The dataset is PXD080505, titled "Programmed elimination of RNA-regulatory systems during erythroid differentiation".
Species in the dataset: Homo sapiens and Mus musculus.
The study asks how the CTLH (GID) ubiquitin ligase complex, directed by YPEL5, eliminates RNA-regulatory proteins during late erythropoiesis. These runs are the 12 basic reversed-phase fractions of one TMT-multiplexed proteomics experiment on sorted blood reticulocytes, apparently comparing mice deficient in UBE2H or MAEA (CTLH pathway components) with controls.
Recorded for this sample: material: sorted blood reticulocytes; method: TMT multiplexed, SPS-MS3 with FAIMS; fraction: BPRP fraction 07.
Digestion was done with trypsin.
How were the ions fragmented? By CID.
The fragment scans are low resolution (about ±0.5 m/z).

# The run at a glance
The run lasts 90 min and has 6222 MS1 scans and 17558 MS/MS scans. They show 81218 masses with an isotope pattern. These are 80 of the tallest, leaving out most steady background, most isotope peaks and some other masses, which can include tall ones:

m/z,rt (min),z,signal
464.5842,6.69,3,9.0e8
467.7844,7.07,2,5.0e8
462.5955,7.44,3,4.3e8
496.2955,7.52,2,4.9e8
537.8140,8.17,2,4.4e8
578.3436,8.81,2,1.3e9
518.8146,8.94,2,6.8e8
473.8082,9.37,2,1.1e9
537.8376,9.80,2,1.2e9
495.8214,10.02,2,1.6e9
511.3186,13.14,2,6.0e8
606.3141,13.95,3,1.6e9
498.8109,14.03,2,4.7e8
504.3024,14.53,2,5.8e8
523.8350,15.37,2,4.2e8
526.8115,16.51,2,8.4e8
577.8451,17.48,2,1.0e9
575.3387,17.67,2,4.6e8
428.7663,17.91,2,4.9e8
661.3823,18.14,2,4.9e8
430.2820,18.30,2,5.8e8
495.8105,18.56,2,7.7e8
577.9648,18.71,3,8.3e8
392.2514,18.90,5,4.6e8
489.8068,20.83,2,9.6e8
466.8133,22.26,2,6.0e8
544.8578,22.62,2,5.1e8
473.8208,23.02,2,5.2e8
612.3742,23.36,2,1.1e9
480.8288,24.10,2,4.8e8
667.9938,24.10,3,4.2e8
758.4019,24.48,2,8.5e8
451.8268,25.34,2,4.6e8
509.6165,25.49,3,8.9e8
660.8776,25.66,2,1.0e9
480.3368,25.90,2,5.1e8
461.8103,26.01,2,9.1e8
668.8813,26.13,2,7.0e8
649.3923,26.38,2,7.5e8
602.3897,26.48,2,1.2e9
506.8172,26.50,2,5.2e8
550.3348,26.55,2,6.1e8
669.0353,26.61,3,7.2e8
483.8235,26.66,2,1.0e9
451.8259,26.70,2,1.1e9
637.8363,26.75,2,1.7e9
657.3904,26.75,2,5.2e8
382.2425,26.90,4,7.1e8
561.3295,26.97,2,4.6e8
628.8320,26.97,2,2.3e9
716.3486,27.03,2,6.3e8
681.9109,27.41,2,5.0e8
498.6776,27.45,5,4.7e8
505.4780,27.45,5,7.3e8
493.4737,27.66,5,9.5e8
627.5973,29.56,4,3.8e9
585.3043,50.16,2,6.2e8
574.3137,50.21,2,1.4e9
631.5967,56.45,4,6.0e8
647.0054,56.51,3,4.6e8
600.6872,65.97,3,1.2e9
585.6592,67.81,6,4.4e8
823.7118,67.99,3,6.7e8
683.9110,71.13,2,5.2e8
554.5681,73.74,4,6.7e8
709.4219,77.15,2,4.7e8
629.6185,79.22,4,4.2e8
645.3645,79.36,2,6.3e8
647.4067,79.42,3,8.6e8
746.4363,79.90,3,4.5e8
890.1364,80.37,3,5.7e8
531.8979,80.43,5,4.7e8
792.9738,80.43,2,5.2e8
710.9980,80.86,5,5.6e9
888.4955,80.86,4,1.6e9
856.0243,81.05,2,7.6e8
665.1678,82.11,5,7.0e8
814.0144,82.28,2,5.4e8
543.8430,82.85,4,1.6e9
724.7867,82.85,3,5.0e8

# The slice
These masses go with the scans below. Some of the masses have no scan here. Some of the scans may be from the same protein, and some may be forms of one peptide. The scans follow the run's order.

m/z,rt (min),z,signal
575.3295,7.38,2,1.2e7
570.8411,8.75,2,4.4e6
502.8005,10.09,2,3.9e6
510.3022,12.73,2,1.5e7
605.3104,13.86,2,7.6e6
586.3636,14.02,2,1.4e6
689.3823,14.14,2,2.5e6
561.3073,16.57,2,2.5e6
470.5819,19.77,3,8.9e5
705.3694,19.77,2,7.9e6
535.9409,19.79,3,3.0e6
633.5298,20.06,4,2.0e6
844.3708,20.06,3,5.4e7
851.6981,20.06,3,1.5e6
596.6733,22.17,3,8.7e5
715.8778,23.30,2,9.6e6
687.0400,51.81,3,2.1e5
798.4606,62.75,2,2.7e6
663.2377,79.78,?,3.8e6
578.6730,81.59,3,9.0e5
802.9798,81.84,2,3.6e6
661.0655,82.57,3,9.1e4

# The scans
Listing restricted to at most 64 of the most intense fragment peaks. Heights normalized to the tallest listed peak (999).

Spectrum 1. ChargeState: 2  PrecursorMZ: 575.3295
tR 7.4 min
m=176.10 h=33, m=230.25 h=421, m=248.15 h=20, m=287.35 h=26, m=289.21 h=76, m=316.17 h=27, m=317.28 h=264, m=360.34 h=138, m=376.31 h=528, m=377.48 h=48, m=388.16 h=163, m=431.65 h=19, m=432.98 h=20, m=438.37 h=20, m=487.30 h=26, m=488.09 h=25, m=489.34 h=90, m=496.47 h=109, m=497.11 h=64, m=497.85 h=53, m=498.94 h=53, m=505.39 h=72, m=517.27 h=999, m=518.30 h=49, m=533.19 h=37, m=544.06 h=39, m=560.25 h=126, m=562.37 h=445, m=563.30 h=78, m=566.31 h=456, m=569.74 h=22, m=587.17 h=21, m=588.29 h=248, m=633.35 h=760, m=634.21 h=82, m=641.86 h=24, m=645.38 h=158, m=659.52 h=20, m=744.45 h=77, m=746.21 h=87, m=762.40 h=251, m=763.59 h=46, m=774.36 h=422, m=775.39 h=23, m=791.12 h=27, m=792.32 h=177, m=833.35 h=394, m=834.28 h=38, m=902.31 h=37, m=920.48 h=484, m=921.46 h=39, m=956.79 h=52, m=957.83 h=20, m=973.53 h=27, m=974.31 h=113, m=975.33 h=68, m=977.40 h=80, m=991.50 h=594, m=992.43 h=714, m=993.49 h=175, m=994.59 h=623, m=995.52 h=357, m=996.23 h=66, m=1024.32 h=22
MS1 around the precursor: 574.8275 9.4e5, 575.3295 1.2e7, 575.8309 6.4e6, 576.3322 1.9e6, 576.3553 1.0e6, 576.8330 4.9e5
Matched peaks: 289.21 (a1); 317.28 (b1 or y4(2+)); 360.34 (a2); 376.31 (y1); 377.48 (y1 isotope); 388.16 (b2); 487.30 (y2-H2O); 489.34 (a3); 505.39 (y2); 517.27 (b3); 518.30 (b3 isotope); 560.25 (a4); 562.37 (y3); 563.30 (y3 isotope); 566.31 (prec-H2O(2+)); 588.29 (b4); 633.35 (y4); 634.21 (y4 isotope); 645.38 (b5); 744.45 (y5-H2O); 762.40 (y5); 763.59 (y5 isotope); 774.36 (b6); 775.39 (b6 isotope); 833.35 (y6); 834.28 (y6 isotope)
Proposed sequence: [+229.1629]-SAEAGEK[+229.1629] (prob. 99%)
Protein: Intermembrane lipid transfer protein VPS13C (Vps13c, Q8BX70)

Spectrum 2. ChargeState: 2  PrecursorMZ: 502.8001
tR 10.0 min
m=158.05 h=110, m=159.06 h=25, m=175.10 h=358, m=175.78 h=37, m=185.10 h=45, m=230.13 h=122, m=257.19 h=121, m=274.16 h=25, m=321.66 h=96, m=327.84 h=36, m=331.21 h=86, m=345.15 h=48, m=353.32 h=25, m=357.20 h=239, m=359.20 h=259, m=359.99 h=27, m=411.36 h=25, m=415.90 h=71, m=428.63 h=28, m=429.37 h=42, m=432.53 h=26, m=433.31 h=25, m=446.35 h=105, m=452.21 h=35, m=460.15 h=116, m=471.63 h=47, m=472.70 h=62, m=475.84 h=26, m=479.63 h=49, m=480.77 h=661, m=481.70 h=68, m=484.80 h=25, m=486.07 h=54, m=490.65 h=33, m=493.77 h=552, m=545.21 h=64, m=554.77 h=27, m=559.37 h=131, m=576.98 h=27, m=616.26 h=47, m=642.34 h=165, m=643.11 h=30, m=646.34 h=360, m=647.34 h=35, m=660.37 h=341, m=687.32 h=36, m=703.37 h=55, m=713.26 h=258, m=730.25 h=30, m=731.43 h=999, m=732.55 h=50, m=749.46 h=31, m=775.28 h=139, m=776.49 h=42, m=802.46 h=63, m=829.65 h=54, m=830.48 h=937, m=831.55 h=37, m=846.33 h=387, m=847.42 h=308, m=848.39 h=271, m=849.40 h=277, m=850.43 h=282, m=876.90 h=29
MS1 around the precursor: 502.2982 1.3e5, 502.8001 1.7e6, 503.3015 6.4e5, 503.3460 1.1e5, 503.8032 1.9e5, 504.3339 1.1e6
Matched peaks: 158.05 (y1-NH3); 175.10 (y1); 257.19 (y2-NH3); 274.16 (y2); 331.21 (a1); 345.15 (y3); 359.20 (b1); 446.35 (y4); 460.15 (b2); 493.77 (prec-H2O(2+)); 559.37 (b3); 642.34 (b4-H2O); 646.34 (y6); 647.34 (y6 isotope); 660.37 (b4); 703.37 (a5); 731.43 (b5); 732.55 (b5 isotope); 802.46 (a6); 830.48 (b6); 831.55 (b6 isotope)
Proposed sequence: [+229.1629]-ETVTAVR (prob. 99%)
Protein: HAUS augmin-like complex, subunit 6 (Haus6, Q6NV99)

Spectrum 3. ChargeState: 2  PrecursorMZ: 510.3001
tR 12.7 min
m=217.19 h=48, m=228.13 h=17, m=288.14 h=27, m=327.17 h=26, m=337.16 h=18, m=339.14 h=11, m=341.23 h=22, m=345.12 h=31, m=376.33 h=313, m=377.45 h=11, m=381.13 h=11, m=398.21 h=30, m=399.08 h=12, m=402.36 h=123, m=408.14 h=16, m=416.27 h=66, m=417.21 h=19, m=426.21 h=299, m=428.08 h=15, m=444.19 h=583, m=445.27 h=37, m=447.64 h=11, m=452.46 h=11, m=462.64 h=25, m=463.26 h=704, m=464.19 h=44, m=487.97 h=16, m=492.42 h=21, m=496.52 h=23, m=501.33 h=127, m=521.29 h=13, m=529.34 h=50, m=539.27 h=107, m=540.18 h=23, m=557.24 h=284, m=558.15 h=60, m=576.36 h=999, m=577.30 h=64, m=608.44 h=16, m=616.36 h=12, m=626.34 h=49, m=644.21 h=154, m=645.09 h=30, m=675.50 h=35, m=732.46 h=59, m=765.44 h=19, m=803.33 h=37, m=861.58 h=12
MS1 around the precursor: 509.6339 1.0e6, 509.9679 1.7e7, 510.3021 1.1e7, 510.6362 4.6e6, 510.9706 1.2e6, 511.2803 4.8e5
Matched peaks: 217.19 (b2); 288.14 (b3); 327.17 (b4-H2O); 345.12 (b4); 376.33 (y1); 377.45 (y1 isotope); 402.36 (y6(2+)); 416.27 (a5); 426.21 (b5-H2O); 444.19 (b5); 463.26 (y2); 464.19 (y2 isotope); 501.33 (prec-H2O(2+)); 529.34 (a6); 539.27 (b6-H2O); 540.18 (b6-H2O isotope); 557.24 (b6); 558.15 (b6 isotope); 576.36 (y3); 577.30 (y3 isotope); 626.34 (b7-H2O); 644.21 (b7); 645.09 (b7 isotope); 675.50 (y4); 732.46 (y5)
Proposed sequence: SEAGVISK[+229.1629] (prob. 99%)
Protein: AP-3 complex subunit beta-1 (Ap3b1, Q9Z1T1)

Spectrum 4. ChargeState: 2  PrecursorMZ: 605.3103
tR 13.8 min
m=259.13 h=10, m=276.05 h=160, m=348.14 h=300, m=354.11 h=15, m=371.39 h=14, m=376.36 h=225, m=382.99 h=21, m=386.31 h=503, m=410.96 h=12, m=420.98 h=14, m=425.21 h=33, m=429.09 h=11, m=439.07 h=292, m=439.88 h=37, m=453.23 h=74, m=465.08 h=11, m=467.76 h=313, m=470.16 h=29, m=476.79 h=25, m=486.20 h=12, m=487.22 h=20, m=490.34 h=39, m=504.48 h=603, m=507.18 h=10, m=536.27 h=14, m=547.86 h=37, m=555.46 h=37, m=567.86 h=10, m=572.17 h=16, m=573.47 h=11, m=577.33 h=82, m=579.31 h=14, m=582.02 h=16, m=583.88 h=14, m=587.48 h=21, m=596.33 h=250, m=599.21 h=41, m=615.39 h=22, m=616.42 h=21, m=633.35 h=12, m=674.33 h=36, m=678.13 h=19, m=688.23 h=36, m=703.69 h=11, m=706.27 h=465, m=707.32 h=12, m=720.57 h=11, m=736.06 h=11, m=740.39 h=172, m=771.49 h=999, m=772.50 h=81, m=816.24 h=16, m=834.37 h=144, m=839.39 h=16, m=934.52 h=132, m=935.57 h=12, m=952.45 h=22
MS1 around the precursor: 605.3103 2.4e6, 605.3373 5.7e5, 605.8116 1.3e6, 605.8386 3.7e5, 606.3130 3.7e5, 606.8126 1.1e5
Matched peaks: 276.05 (b2); 376.36 (y1); 386.31 (y5(2+)); 439.07 (b3); 439.88 (b3 isotope); 467.76 (y6(2+)); 487.22 (y2-NH3); 504.48 (y2); 547.86 (y7(2+)); 596.33 (prec-H2O(2+)); 674.33 (y4); 688.23 (b6-H2O); 706.27 (b6); 707.32 (b6 isotope); 771.49 (y5); 772.50 (y5 isotope); 834.37 (b7); 934.52 (y6); 935.57 (y6 isotope)
Proposed sequence: DC[+57.0215]YPAVQK[+229.1629] (prob. 99%)
Protein: Importin subunit beta-1 (Kpnb1, P70168)

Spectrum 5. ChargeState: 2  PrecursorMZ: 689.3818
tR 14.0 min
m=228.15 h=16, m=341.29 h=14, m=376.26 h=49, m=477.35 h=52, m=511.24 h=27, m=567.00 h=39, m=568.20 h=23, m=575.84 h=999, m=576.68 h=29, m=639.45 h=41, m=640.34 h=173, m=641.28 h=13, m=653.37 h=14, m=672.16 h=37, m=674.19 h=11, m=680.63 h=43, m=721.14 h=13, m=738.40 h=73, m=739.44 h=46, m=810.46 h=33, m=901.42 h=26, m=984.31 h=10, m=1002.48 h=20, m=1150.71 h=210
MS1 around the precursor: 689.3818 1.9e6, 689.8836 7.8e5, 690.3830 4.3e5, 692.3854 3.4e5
Matched peaks: 228.15 (b2); 376.26 (y1); 477.35 (y2); 567.00 (y8-H2O(2+)); 575.84 (y8(2+)); 639.45 (b6); 640.34 (y3); 641.28 (y3 isotope); 738.40 (b7); 739.44 (y4); 810.46 (y5); 901.42 (b8); 1002.48 (b9); 1150.71 (y8)
Proposed sequence: VQPNEAVYTK[+229.1629] (prob. 99%)
Protein: Glucose-6-phosphate 1-dehydrogenase X (G6pdx, Q00612) (or a close relative)

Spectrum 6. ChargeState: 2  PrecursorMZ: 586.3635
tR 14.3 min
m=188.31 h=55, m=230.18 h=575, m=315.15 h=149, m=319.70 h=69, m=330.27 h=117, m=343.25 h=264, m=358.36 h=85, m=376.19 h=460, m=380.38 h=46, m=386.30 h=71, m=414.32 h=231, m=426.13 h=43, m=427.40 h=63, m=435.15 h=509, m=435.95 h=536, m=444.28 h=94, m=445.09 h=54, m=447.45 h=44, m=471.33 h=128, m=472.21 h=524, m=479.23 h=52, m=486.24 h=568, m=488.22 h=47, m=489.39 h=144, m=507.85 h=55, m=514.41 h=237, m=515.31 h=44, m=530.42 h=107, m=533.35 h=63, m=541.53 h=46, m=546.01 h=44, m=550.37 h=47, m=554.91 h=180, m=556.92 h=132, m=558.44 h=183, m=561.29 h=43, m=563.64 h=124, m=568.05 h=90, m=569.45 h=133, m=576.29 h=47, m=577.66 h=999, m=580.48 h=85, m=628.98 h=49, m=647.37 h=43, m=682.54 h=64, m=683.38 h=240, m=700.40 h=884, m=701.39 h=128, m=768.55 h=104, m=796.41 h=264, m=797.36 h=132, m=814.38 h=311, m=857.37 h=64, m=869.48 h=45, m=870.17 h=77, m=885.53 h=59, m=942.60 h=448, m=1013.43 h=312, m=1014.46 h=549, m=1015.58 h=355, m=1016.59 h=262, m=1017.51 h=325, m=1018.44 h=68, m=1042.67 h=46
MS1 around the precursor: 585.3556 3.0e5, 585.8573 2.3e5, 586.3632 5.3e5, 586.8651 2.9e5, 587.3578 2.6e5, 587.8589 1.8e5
Matched peaks: 330.27 (a2); 358.36 (b2 or y1-H2O); 376.19 (y1); 444.28 (a3); 471.33 (y2-H2O); 472.21 (b3); 489.39 (y2); 569.45 (b4); 577.66 (prec-H2O(2+)); 683.38 (b5); 700.40 (y4); 701.39 (y4 isotope); 796.41 (b6); 797.36 (b6 isotope); 814.38 (y5); 885.53 (y6)
Proposed sequence: [+229.1629]-GANPNLK[+229.1629] (prob. 90%); or [+229.1629]-GANPNIK[+229.1629] (prob. 10%)
These differ only by I and L, which have the same mass.
Protein: Cyclin-dependent kinase 4 inhibitor C (Cdkn2c, Q60772) (or a close relative)

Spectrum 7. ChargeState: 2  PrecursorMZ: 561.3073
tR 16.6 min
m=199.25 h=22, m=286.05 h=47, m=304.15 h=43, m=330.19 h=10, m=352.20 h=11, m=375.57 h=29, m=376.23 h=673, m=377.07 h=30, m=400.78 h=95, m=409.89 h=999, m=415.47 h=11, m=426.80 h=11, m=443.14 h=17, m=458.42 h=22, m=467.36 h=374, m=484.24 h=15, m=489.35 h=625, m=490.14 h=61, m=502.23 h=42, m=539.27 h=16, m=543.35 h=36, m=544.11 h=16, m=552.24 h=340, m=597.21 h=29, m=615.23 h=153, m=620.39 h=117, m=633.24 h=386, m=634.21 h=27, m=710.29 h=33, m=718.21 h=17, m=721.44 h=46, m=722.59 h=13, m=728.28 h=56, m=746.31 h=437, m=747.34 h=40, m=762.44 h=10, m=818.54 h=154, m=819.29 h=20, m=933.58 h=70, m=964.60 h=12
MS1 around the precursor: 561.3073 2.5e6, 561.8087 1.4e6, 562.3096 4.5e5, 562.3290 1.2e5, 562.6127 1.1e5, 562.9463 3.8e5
Matched peaks: 286.05 (b3-H2O); 304.15 (b3); 376.23 (y1); 377.07 (y1 isotope); 400.78 (y5-H2O(2+)); 409.89 (y5(2+)); 458.42 (y6-H2O(2+)); 467.36 (y6(2+)); 484.24 (b5-H2O); 489.35 (y2); 502.23 (b5); 552.24 (prec-H2O(2+)); 615.23 (b6-H2O); 620.39 (y3); 633.24 (b6); 634.21 (b6 isotope); 721.44 (y4); 722.59 (y4 isotope); 728.28 (b7-H2O); 746.31 (b7); 747.34 (b7 isotope); 818.54 (y5); 933.58 (y6)
Proposed sequence: STDPTMIK[+229.1629] (prob. 99%)
Protein: AP-3 complex subunit beta-1 (Ap3b1, Q9Z1T1)

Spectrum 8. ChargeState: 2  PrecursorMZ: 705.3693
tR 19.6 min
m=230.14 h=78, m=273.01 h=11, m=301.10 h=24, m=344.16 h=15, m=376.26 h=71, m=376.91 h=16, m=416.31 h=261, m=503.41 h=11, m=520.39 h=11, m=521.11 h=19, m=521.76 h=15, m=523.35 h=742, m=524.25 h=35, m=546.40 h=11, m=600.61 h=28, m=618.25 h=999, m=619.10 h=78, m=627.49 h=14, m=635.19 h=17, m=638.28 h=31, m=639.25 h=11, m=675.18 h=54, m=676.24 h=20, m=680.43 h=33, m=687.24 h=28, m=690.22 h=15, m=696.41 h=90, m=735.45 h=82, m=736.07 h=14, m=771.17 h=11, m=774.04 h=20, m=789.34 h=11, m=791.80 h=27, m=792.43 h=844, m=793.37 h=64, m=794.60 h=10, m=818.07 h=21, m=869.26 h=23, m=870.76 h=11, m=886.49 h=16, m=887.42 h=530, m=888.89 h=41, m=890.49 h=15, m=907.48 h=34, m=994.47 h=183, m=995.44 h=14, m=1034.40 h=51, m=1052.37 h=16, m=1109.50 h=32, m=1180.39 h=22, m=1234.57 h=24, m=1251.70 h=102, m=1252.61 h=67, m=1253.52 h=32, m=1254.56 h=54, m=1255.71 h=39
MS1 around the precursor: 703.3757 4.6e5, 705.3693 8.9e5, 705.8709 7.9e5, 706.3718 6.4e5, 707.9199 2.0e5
Matched peaks: 301.10 (b1); 376.26 (y1); 416.31 (b2); 523.35 (y2); 524.25 (y2 isotope); 618.25 (b4); 619.10 (b4 isotope); 638.28 (y3); 639.25 (y3 isotope); 675.18 (b5); 676.24 (b5 isotope); 696.41 (prec-H2O(2+)); 735.45 (y4); 792.43 (y5); 793.37 (y5 isotope); 869.26 (b7-H2O); 887.42 (b7); 907.48 (y6); 994.47 (y7); 995.44 (y7 isotope); 1034.40 (b8); 1109.50 (y8)
Proposed sequence: [+229.1629]-ADSDGPDFK[+229.1629] (prob. 99%)
Protein: Intermembrane lipid transfer protein VPS13C (Vps13c, Q8BX70)

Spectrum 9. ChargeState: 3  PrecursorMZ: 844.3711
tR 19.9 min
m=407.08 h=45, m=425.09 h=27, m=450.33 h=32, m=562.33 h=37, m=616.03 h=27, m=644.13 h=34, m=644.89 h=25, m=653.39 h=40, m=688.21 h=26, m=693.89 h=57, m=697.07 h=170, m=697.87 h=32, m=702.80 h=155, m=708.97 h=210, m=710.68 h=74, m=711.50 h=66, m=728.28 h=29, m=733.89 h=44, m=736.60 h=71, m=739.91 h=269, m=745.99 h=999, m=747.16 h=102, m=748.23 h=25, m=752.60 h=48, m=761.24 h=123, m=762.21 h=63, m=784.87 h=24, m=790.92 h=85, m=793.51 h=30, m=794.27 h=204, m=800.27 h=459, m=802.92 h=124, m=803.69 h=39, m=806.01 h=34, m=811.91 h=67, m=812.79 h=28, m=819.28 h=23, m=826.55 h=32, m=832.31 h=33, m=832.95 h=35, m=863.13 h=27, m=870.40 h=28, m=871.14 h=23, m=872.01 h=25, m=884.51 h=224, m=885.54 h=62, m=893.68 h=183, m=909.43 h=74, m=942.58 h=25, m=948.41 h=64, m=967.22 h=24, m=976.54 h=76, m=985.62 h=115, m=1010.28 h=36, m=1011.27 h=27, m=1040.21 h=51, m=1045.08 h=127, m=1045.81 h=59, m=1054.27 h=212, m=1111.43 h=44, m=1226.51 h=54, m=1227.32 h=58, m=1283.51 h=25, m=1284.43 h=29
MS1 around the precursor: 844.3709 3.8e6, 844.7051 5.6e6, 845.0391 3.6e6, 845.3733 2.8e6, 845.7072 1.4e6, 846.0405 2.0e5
Matched peaks: 407.08 (y3-H2O); 425.09 (y3); 562.33 (y4); 653.39 (y11(2+)); 708.97 (y18-H2O(3+) or y18-NH3(3+)); 728.28 (y6-H2O); 745.99 (b17(3+) or y6); 761.24 (b11(2+)); 800.27 (b18(3+)); 802.92 (b12-H2O(2+)); 811.91 (b12(2+)); 819.28 (b5); 884.51 (b13-H2O(2+)); 893.68 (b13(2+)); 909.43 (y7); 948.41 (b6); 985.62 (b15(2+)); 1010.28 (y8); 1011.27 (y8 isotope); 1045.08 (b16-H2O(2+)); 1054.27 (b16(2+)); 1226.51 (b8); 1283.51 (b9)
Proposed sequence: [+229.1629]-C[+57.0215]LTTNEYDGHTTYPSHQYD (prob. 99%)
Protein: Flavin reductase (NADPH) (Blvrb, Q923D2)

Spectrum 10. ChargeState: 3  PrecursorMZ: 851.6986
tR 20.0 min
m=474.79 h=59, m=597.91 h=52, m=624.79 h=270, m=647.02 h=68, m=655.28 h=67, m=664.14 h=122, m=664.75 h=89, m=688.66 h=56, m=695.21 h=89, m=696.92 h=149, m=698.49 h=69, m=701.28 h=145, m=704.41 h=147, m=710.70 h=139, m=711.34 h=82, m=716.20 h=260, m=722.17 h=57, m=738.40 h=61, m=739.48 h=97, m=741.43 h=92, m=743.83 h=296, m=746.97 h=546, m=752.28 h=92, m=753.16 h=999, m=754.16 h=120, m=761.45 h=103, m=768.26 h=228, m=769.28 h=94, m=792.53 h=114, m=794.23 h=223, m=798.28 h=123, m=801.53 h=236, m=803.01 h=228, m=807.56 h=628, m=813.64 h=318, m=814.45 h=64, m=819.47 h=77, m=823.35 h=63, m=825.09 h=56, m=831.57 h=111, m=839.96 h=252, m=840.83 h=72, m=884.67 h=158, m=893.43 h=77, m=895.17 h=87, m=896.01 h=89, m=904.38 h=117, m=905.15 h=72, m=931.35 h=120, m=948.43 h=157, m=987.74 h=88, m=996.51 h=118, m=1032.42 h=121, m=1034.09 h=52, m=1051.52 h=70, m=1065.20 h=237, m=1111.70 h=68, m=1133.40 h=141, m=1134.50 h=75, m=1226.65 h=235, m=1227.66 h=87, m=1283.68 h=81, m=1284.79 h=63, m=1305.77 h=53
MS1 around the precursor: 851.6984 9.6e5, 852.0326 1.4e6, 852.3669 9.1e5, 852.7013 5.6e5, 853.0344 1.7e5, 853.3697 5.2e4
Matched peaks: none
Proposed sequence: no peptide assigned

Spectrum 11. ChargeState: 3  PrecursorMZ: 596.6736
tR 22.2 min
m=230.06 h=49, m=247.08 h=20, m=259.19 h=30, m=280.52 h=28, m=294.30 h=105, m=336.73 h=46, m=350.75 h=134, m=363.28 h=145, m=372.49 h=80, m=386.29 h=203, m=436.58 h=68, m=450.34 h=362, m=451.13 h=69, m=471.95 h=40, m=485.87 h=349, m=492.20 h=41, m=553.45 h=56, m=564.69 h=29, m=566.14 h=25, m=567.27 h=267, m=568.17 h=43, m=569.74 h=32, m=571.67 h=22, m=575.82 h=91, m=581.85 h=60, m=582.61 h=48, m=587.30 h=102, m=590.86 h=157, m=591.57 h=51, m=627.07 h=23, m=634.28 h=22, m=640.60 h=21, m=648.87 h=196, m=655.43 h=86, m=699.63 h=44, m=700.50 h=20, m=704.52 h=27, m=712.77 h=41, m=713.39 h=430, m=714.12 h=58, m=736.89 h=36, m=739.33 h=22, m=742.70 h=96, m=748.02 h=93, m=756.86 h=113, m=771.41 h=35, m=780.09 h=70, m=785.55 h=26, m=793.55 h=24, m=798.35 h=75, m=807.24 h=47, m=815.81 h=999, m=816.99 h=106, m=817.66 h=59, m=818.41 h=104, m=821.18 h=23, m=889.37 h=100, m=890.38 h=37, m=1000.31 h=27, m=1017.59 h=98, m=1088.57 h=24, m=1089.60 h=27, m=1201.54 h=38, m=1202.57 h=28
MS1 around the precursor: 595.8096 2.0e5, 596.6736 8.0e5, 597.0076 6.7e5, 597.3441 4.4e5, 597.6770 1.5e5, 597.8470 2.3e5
Matched peaks: 259.19 (y2-NH3); 294.30 (b1(2+)); 350.75 (b2(2+)); 363.28 (y3); 386.29 (b3(2+)); 450.34 (b4(2+)); 485.87 (b5(2+)); 492.20 (y4); 567.27 (b6(2+)); 587.30 (b1); 590.86 (prec-H2O(3+)); 648.87 (b7(2+)); 655.43 (y5); 713.39 (b8(2+)); 748.02 (b9-H2O(2+)); 756.86 (b9(2+)); 818.41 (y6); 889.37 (y7); 890.38 (y7 isotope); 1017.59 (y8); 1088.57 (y9); 1201.54 (y10); 1202.57 (y10 isotope)
Proposed sequence: [+229.1629]-K[+229.1629]LAQAYYESTR (prob. 99%)
Protein: Filaggrin (FLG, P20930, Homo sapiens), a common contaminant

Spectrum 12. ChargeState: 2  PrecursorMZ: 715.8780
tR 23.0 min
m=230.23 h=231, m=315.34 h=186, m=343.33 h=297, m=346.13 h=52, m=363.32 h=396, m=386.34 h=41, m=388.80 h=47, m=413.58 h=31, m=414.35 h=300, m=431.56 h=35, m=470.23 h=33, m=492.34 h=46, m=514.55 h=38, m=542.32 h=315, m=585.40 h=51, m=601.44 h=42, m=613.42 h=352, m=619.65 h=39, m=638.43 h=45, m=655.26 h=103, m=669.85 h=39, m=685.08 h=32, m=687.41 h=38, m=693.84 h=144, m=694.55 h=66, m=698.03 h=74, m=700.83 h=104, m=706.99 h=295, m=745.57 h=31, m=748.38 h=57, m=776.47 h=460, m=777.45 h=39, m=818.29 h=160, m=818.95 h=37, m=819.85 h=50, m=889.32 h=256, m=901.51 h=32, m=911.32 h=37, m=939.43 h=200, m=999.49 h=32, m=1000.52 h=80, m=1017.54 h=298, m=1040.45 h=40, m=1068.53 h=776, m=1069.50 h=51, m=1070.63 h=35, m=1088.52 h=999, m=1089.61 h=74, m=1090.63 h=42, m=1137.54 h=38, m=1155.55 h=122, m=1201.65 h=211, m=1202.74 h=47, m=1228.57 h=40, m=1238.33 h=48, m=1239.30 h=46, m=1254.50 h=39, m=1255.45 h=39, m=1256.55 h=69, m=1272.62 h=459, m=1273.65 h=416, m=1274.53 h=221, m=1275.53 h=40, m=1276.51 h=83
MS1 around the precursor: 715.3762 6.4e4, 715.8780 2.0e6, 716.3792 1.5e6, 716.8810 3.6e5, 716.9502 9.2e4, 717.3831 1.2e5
Relative to scan 11, the neutral mass is about 357.26 Da lighter. Recurring here: scan 11's y3, y4, y5, y6, y7, y8 and y9.
Matched peaks: 315.34 (a1); 343.33 (b1); 346.13 (y3-NH3); 363.32 (y3); 386.34 (a2); 414.35 (b2); 492.34 (y4); 542.32 (b3); 585.40 (a4); 613.42 (b4); 655.26 (y5); 706.99 (prec-H2O(2+)); 776.47 (b5); 777.45 (b5 isotope); 818.29 (y6); 889.32 (y7); 939.43 (b6); 999.49 (y8-H2O); 1000.52 (y8-NH3); 1017.54 (y8); 1068.53 (b7); 1069.50 (b7 isotope); 1088.52 (y9); 1089.61 (y9 isotope); 1137.54 (b8-H2O); 1155.55 (b8); 1256.55 (b9)
Proposed sequence: [+229.1629]-LAQAYYESTR (prob. 99%)
Protein: Filaggrin (FLG, P20930, Homo sapiens), a common contaminant

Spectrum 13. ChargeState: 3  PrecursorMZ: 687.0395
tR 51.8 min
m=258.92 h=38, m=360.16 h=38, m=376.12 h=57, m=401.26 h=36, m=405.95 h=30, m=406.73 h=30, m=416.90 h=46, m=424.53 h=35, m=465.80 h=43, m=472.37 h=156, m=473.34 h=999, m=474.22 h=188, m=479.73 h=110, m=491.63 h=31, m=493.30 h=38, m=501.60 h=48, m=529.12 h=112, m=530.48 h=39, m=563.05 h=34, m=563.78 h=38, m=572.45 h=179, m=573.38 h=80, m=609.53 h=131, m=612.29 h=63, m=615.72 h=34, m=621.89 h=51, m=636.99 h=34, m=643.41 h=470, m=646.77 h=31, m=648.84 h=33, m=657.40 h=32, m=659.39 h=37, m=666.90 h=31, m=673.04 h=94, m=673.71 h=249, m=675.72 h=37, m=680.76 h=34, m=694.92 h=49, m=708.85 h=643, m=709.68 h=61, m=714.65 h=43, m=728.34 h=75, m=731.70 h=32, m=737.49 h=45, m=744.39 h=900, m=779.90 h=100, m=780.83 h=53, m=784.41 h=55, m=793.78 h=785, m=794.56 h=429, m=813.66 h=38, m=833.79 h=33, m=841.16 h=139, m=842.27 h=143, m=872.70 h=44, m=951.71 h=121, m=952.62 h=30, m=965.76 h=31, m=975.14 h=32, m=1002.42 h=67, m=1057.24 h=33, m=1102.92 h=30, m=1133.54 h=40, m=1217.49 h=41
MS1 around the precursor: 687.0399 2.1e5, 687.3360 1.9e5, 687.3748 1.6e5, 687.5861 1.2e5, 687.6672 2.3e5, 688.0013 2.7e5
Matched peaks: 376.12 (y1); 473.34 (y2); 479.73 (b6(2+)); 529.12 (b7(2+)); 572.45 (y3); 609.53 (b8(2+)); 643.41 (y4); 673.71 (b9(2+)); 708.85 (b10(2+)); 744.39 (b11(2+) or y11(2+)); 793.78 (b12(2+) or y12(2+)); 1002.42 (y7); 1217.49 (b8)
Proposed sequence: [+229.1629]-EDVTHFVC[+57.0215]QAAVPK[+229.1629] (prob. 99%)
Protein: AP-1 complex subunit gamma-like 2 (Ap1g2, O88512)

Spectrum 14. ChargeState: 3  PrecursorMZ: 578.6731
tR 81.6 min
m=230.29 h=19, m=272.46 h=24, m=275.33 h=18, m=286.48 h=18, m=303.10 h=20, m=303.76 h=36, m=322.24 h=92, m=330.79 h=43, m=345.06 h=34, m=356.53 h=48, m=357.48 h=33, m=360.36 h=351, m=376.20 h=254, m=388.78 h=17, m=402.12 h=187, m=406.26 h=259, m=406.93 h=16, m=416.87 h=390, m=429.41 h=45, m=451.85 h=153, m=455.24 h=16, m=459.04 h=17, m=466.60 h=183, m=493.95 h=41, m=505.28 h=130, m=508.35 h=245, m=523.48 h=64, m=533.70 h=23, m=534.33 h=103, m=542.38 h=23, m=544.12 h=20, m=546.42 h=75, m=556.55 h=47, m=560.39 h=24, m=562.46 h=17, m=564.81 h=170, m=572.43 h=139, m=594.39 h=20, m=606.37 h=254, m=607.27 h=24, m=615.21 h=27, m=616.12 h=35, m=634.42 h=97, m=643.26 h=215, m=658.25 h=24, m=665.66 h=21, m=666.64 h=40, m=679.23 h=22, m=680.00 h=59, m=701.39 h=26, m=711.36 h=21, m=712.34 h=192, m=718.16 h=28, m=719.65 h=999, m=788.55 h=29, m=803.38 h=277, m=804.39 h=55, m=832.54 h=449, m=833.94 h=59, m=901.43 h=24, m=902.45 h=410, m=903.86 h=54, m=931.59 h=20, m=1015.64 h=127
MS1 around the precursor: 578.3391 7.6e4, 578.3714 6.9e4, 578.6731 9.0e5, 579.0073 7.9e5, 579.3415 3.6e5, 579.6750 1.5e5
Matched peaks: 303.76 (y3(2+)); 322.24 (b4(2+)); 345.06 (b1); 360.36 (y4(2+)); 376.20 (y1); 402.12 (b5(2+)); 416.87 (y5(2+)); 451.85 (b6(2+)); 466.60 (y6(2+)); 505.28 (y2-H2O); 508.35 (b7(2+)); 523.48 (y2); 546.42 (y7(2+)); 564.81 (b8(2+)); 572.43 (b3); 606.37 (y3); 607.27 (y3 isotope); 643.26 (b4); 680.00 (b10(2+)); 701.39 (y4-H2O); 719.65 (y4); 803.38 (b5); 804.39 (b5 isotope); 832.54 (y5); 902.45 (b6); 931.59 (y6); 1015.64 (b7)
Proposed sequence: [+229.1629]-DNIAC[+57.0215]VILT[-18.0106]FK[+229.1629] (prob. 80%)
Protein: Glucose-6-phosphate 1-dehydrogenase X (G6pdx, Q00612) (or a close relative), if the peptide is right

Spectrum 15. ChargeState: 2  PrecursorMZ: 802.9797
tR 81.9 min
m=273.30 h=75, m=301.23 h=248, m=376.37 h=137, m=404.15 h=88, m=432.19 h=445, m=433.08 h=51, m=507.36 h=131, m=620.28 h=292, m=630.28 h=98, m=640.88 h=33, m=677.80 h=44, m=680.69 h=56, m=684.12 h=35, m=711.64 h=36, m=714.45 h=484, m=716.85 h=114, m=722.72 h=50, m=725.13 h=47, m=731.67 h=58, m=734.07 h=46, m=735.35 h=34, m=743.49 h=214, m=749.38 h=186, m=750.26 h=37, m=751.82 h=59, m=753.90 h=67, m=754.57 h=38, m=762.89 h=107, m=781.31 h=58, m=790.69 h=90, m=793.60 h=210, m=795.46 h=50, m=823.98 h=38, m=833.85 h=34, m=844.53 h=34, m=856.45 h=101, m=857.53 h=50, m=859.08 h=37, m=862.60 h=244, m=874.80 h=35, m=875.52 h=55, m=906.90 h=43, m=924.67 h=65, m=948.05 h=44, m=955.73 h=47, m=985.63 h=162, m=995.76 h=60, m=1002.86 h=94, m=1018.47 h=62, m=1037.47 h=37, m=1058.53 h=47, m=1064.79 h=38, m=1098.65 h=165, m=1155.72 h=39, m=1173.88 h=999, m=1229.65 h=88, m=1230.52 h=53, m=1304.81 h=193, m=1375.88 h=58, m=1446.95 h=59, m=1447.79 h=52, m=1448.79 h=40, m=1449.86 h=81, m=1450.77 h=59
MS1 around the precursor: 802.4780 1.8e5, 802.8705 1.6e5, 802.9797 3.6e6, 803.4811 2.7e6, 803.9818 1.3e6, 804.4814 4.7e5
Matched peaks: 273.30 (a1); 301.23 (b1); 376.37 (y1); 404.15 (a2); 432.19 (b2); 433.08 (b2 isotope); 507.36 (y2); 620.28 (y3); 630.28 (b4); 743.49 (b5); 749.38 (y4); 750.26 (y4 isotope); 844.53 (y5-H2O); 856.45 (b6); 857.53 (b6 isotope); 862.60 (y5); 985.63 (b7); 1058.53 (y7-H2O); 1098.65 (b8); 1155.72 (y8-H2O); 1173.88 (y8); 1229.65 (b9); 1230.52 (b9 isotope); 1304.81 (y9)
Proposed sequence: [+229.1629]-AMPTLIELMK[+229.1629] (prob. 99%)
Protein: Importin subunit beta-1 (Kpnb1, P70168)

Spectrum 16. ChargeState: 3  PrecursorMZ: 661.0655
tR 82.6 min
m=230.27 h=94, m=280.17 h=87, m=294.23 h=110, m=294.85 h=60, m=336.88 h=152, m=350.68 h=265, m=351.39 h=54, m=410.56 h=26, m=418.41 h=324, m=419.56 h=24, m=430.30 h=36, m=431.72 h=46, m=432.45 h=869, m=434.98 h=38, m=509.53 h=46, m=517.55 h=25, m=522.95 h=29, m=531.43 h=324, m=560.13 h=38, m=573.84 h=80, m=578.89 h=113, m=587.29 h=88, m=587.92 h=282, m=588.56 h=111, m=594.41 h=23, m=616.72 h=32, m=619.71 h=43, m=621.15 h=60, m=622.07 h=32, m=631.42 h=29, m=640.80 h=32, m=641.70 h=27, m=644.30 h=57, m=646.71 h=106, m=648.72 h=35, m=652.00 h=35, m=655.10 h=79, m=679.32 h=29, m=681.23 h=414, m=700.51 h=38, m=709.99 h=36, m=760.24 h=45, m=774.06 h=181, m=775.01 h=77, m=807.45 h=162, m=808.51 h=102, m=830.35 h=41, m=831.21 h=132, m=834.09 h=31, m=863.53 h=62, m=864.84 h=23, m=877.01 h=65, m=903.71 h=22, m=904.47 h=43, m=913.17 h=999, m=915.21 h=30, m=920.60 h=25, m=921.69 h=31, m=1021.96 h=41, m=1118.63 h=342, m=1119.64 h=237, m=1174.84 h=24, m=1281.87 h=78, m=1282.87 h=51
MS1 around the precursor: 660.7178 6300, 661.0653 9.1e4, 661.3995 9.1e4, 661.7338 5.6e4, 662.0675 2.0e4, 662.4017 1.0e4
Matched peaks: 294.23 (b1(2+)); 350.68 (b2(2+)); 432.45 (b3(2+)); 531.43 (b5(2+)); 560.13 (y8(2+)); 578.89 (b6-H2O(2+)); 587.29 (b1); 587.92 (b6(2+)); 681.23 (b7(2+)); 700.51 (b2); 774.06 (b8(2+)); 807.45 (y5); 808.51 (y5 isotope); 863.53 (b3); 920.60 (y6); 1118.63 (y8); 1119.64 (y8 isotope); 1174.84 (b6); 1281.87 (y9); 1282.87 (y9 isotope)
Proposed sequence: [+229.1629]-K[+229.1629]IYPTIWWLFR (prob. 99%)
Protein: Glucose-6-phosphate 1-dehydrogenase X (G6pdx, Q00612) (or a close relative)

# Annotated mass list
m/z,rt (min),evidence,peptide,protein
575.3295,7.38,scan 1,[+229.1629]-SAEAGEK[+229.1629],Vps13c
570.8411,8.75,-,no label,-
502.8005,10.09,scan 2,[+229.1629]-ETVTAVR,Haus6
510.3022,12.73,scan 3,SEAGVISK[+229.1629],Ap3b1
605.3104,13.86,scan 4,DC[+57.0215]YPAVQK[+229.1629],Kpnb1
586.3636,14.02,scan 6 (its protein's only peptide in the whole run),[+229.1629]-GANPNLK[+229.1629],Cdkn2c (or a close relative) (rests on one peptide)
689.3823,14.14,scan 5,VQPNEAVYTK[+229.1629],G6pdx (or a close relative)
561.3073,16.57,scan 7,STDPTMIK[+229.1629],Ap3b1
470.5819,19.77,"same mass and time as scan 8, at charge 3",[+229.1629]-ADSDGPDFK[+229.1629],Vps13c
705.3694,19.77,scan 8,[+229.1629]-ADSDGPDFK[+229.1629],Vps13c
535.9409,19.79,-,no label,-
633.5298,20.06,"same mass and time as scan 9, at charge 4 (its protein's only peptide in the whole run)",[+229.1629]-C[+57.0215]LTTNEYDGHTTYPSHQYD,Blvrb (rests on one peptide)
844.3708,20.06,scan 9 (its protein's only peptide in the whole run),[+229.1629]-C[+57.0215]LTTNEYDGHTTYPSHQYD,Blvrb (rests on one peptide)
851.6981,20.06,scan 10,no label,-
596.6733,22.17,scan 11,[+229.1629]-K[+229.1629]LAQAYYESTR,"FLG of Homo sapiens, a contaminant"
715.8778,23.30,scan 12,[+229.1629]-LAQAYYESTR,"FLG of Homo sapiens, a contaminant"
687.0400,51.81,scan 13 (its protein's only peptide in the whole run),[+229.1629]-EDVTHFVC[+57.0215]QAAVPK[+229.1629],Ap1g2 (rests on one peptide)
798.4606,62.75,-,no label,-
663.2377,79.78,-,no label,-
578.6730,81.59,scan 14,[+229.1629]-DNIAC[+57.0215]VILT[-18.0106]FK[+229.1629] (uncertain),"G6pdx (or a close relative), if the peptide is right"
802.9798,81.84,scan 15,[+229.1629]-AMPTLIELMK[+229.1629],Kpnb1
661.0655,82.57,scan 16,[+229.1629]-K[+229.1629]IYPTIWWLFR,G6pdx (or a close relative)

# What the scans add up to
- Scans 1 and 8: 2 peptides of Intermembrane lipid transfer protein VPS13C (Vps13c, Q8BX70). These scans cover residues 463-469 and 1511-1519 of its 3748 residues.
- Scans 3 and 7: 2 peptides of AP-3 complex subunit beta-1 (Ap3b1, Q9Z1T1). These scans cover residues 331-338 and 380-387 of its 1105 residues.
- Scans 4 and 15: 2 peptides of Importin subunit beta-1 (Kpnb1, P70168). These scans cover residues 409-418 and 542-549 of its 876 residues.
- Scans 5 and 16: 2 peptides of Glucose-6-phosphate 1-dehydrogenase X (G6pdx, Q00612). These scans cover residues 47-57 and 394-403 of its 515 residues. Each could also come from a close relative. Scan 14 may belong here too.
- Scans 11 and 12: 2 peptides of Filaggrin (FLG, P20930, Homo sapiens), a common contaminant. These scans cover residues 80-90 of its 4061 residues.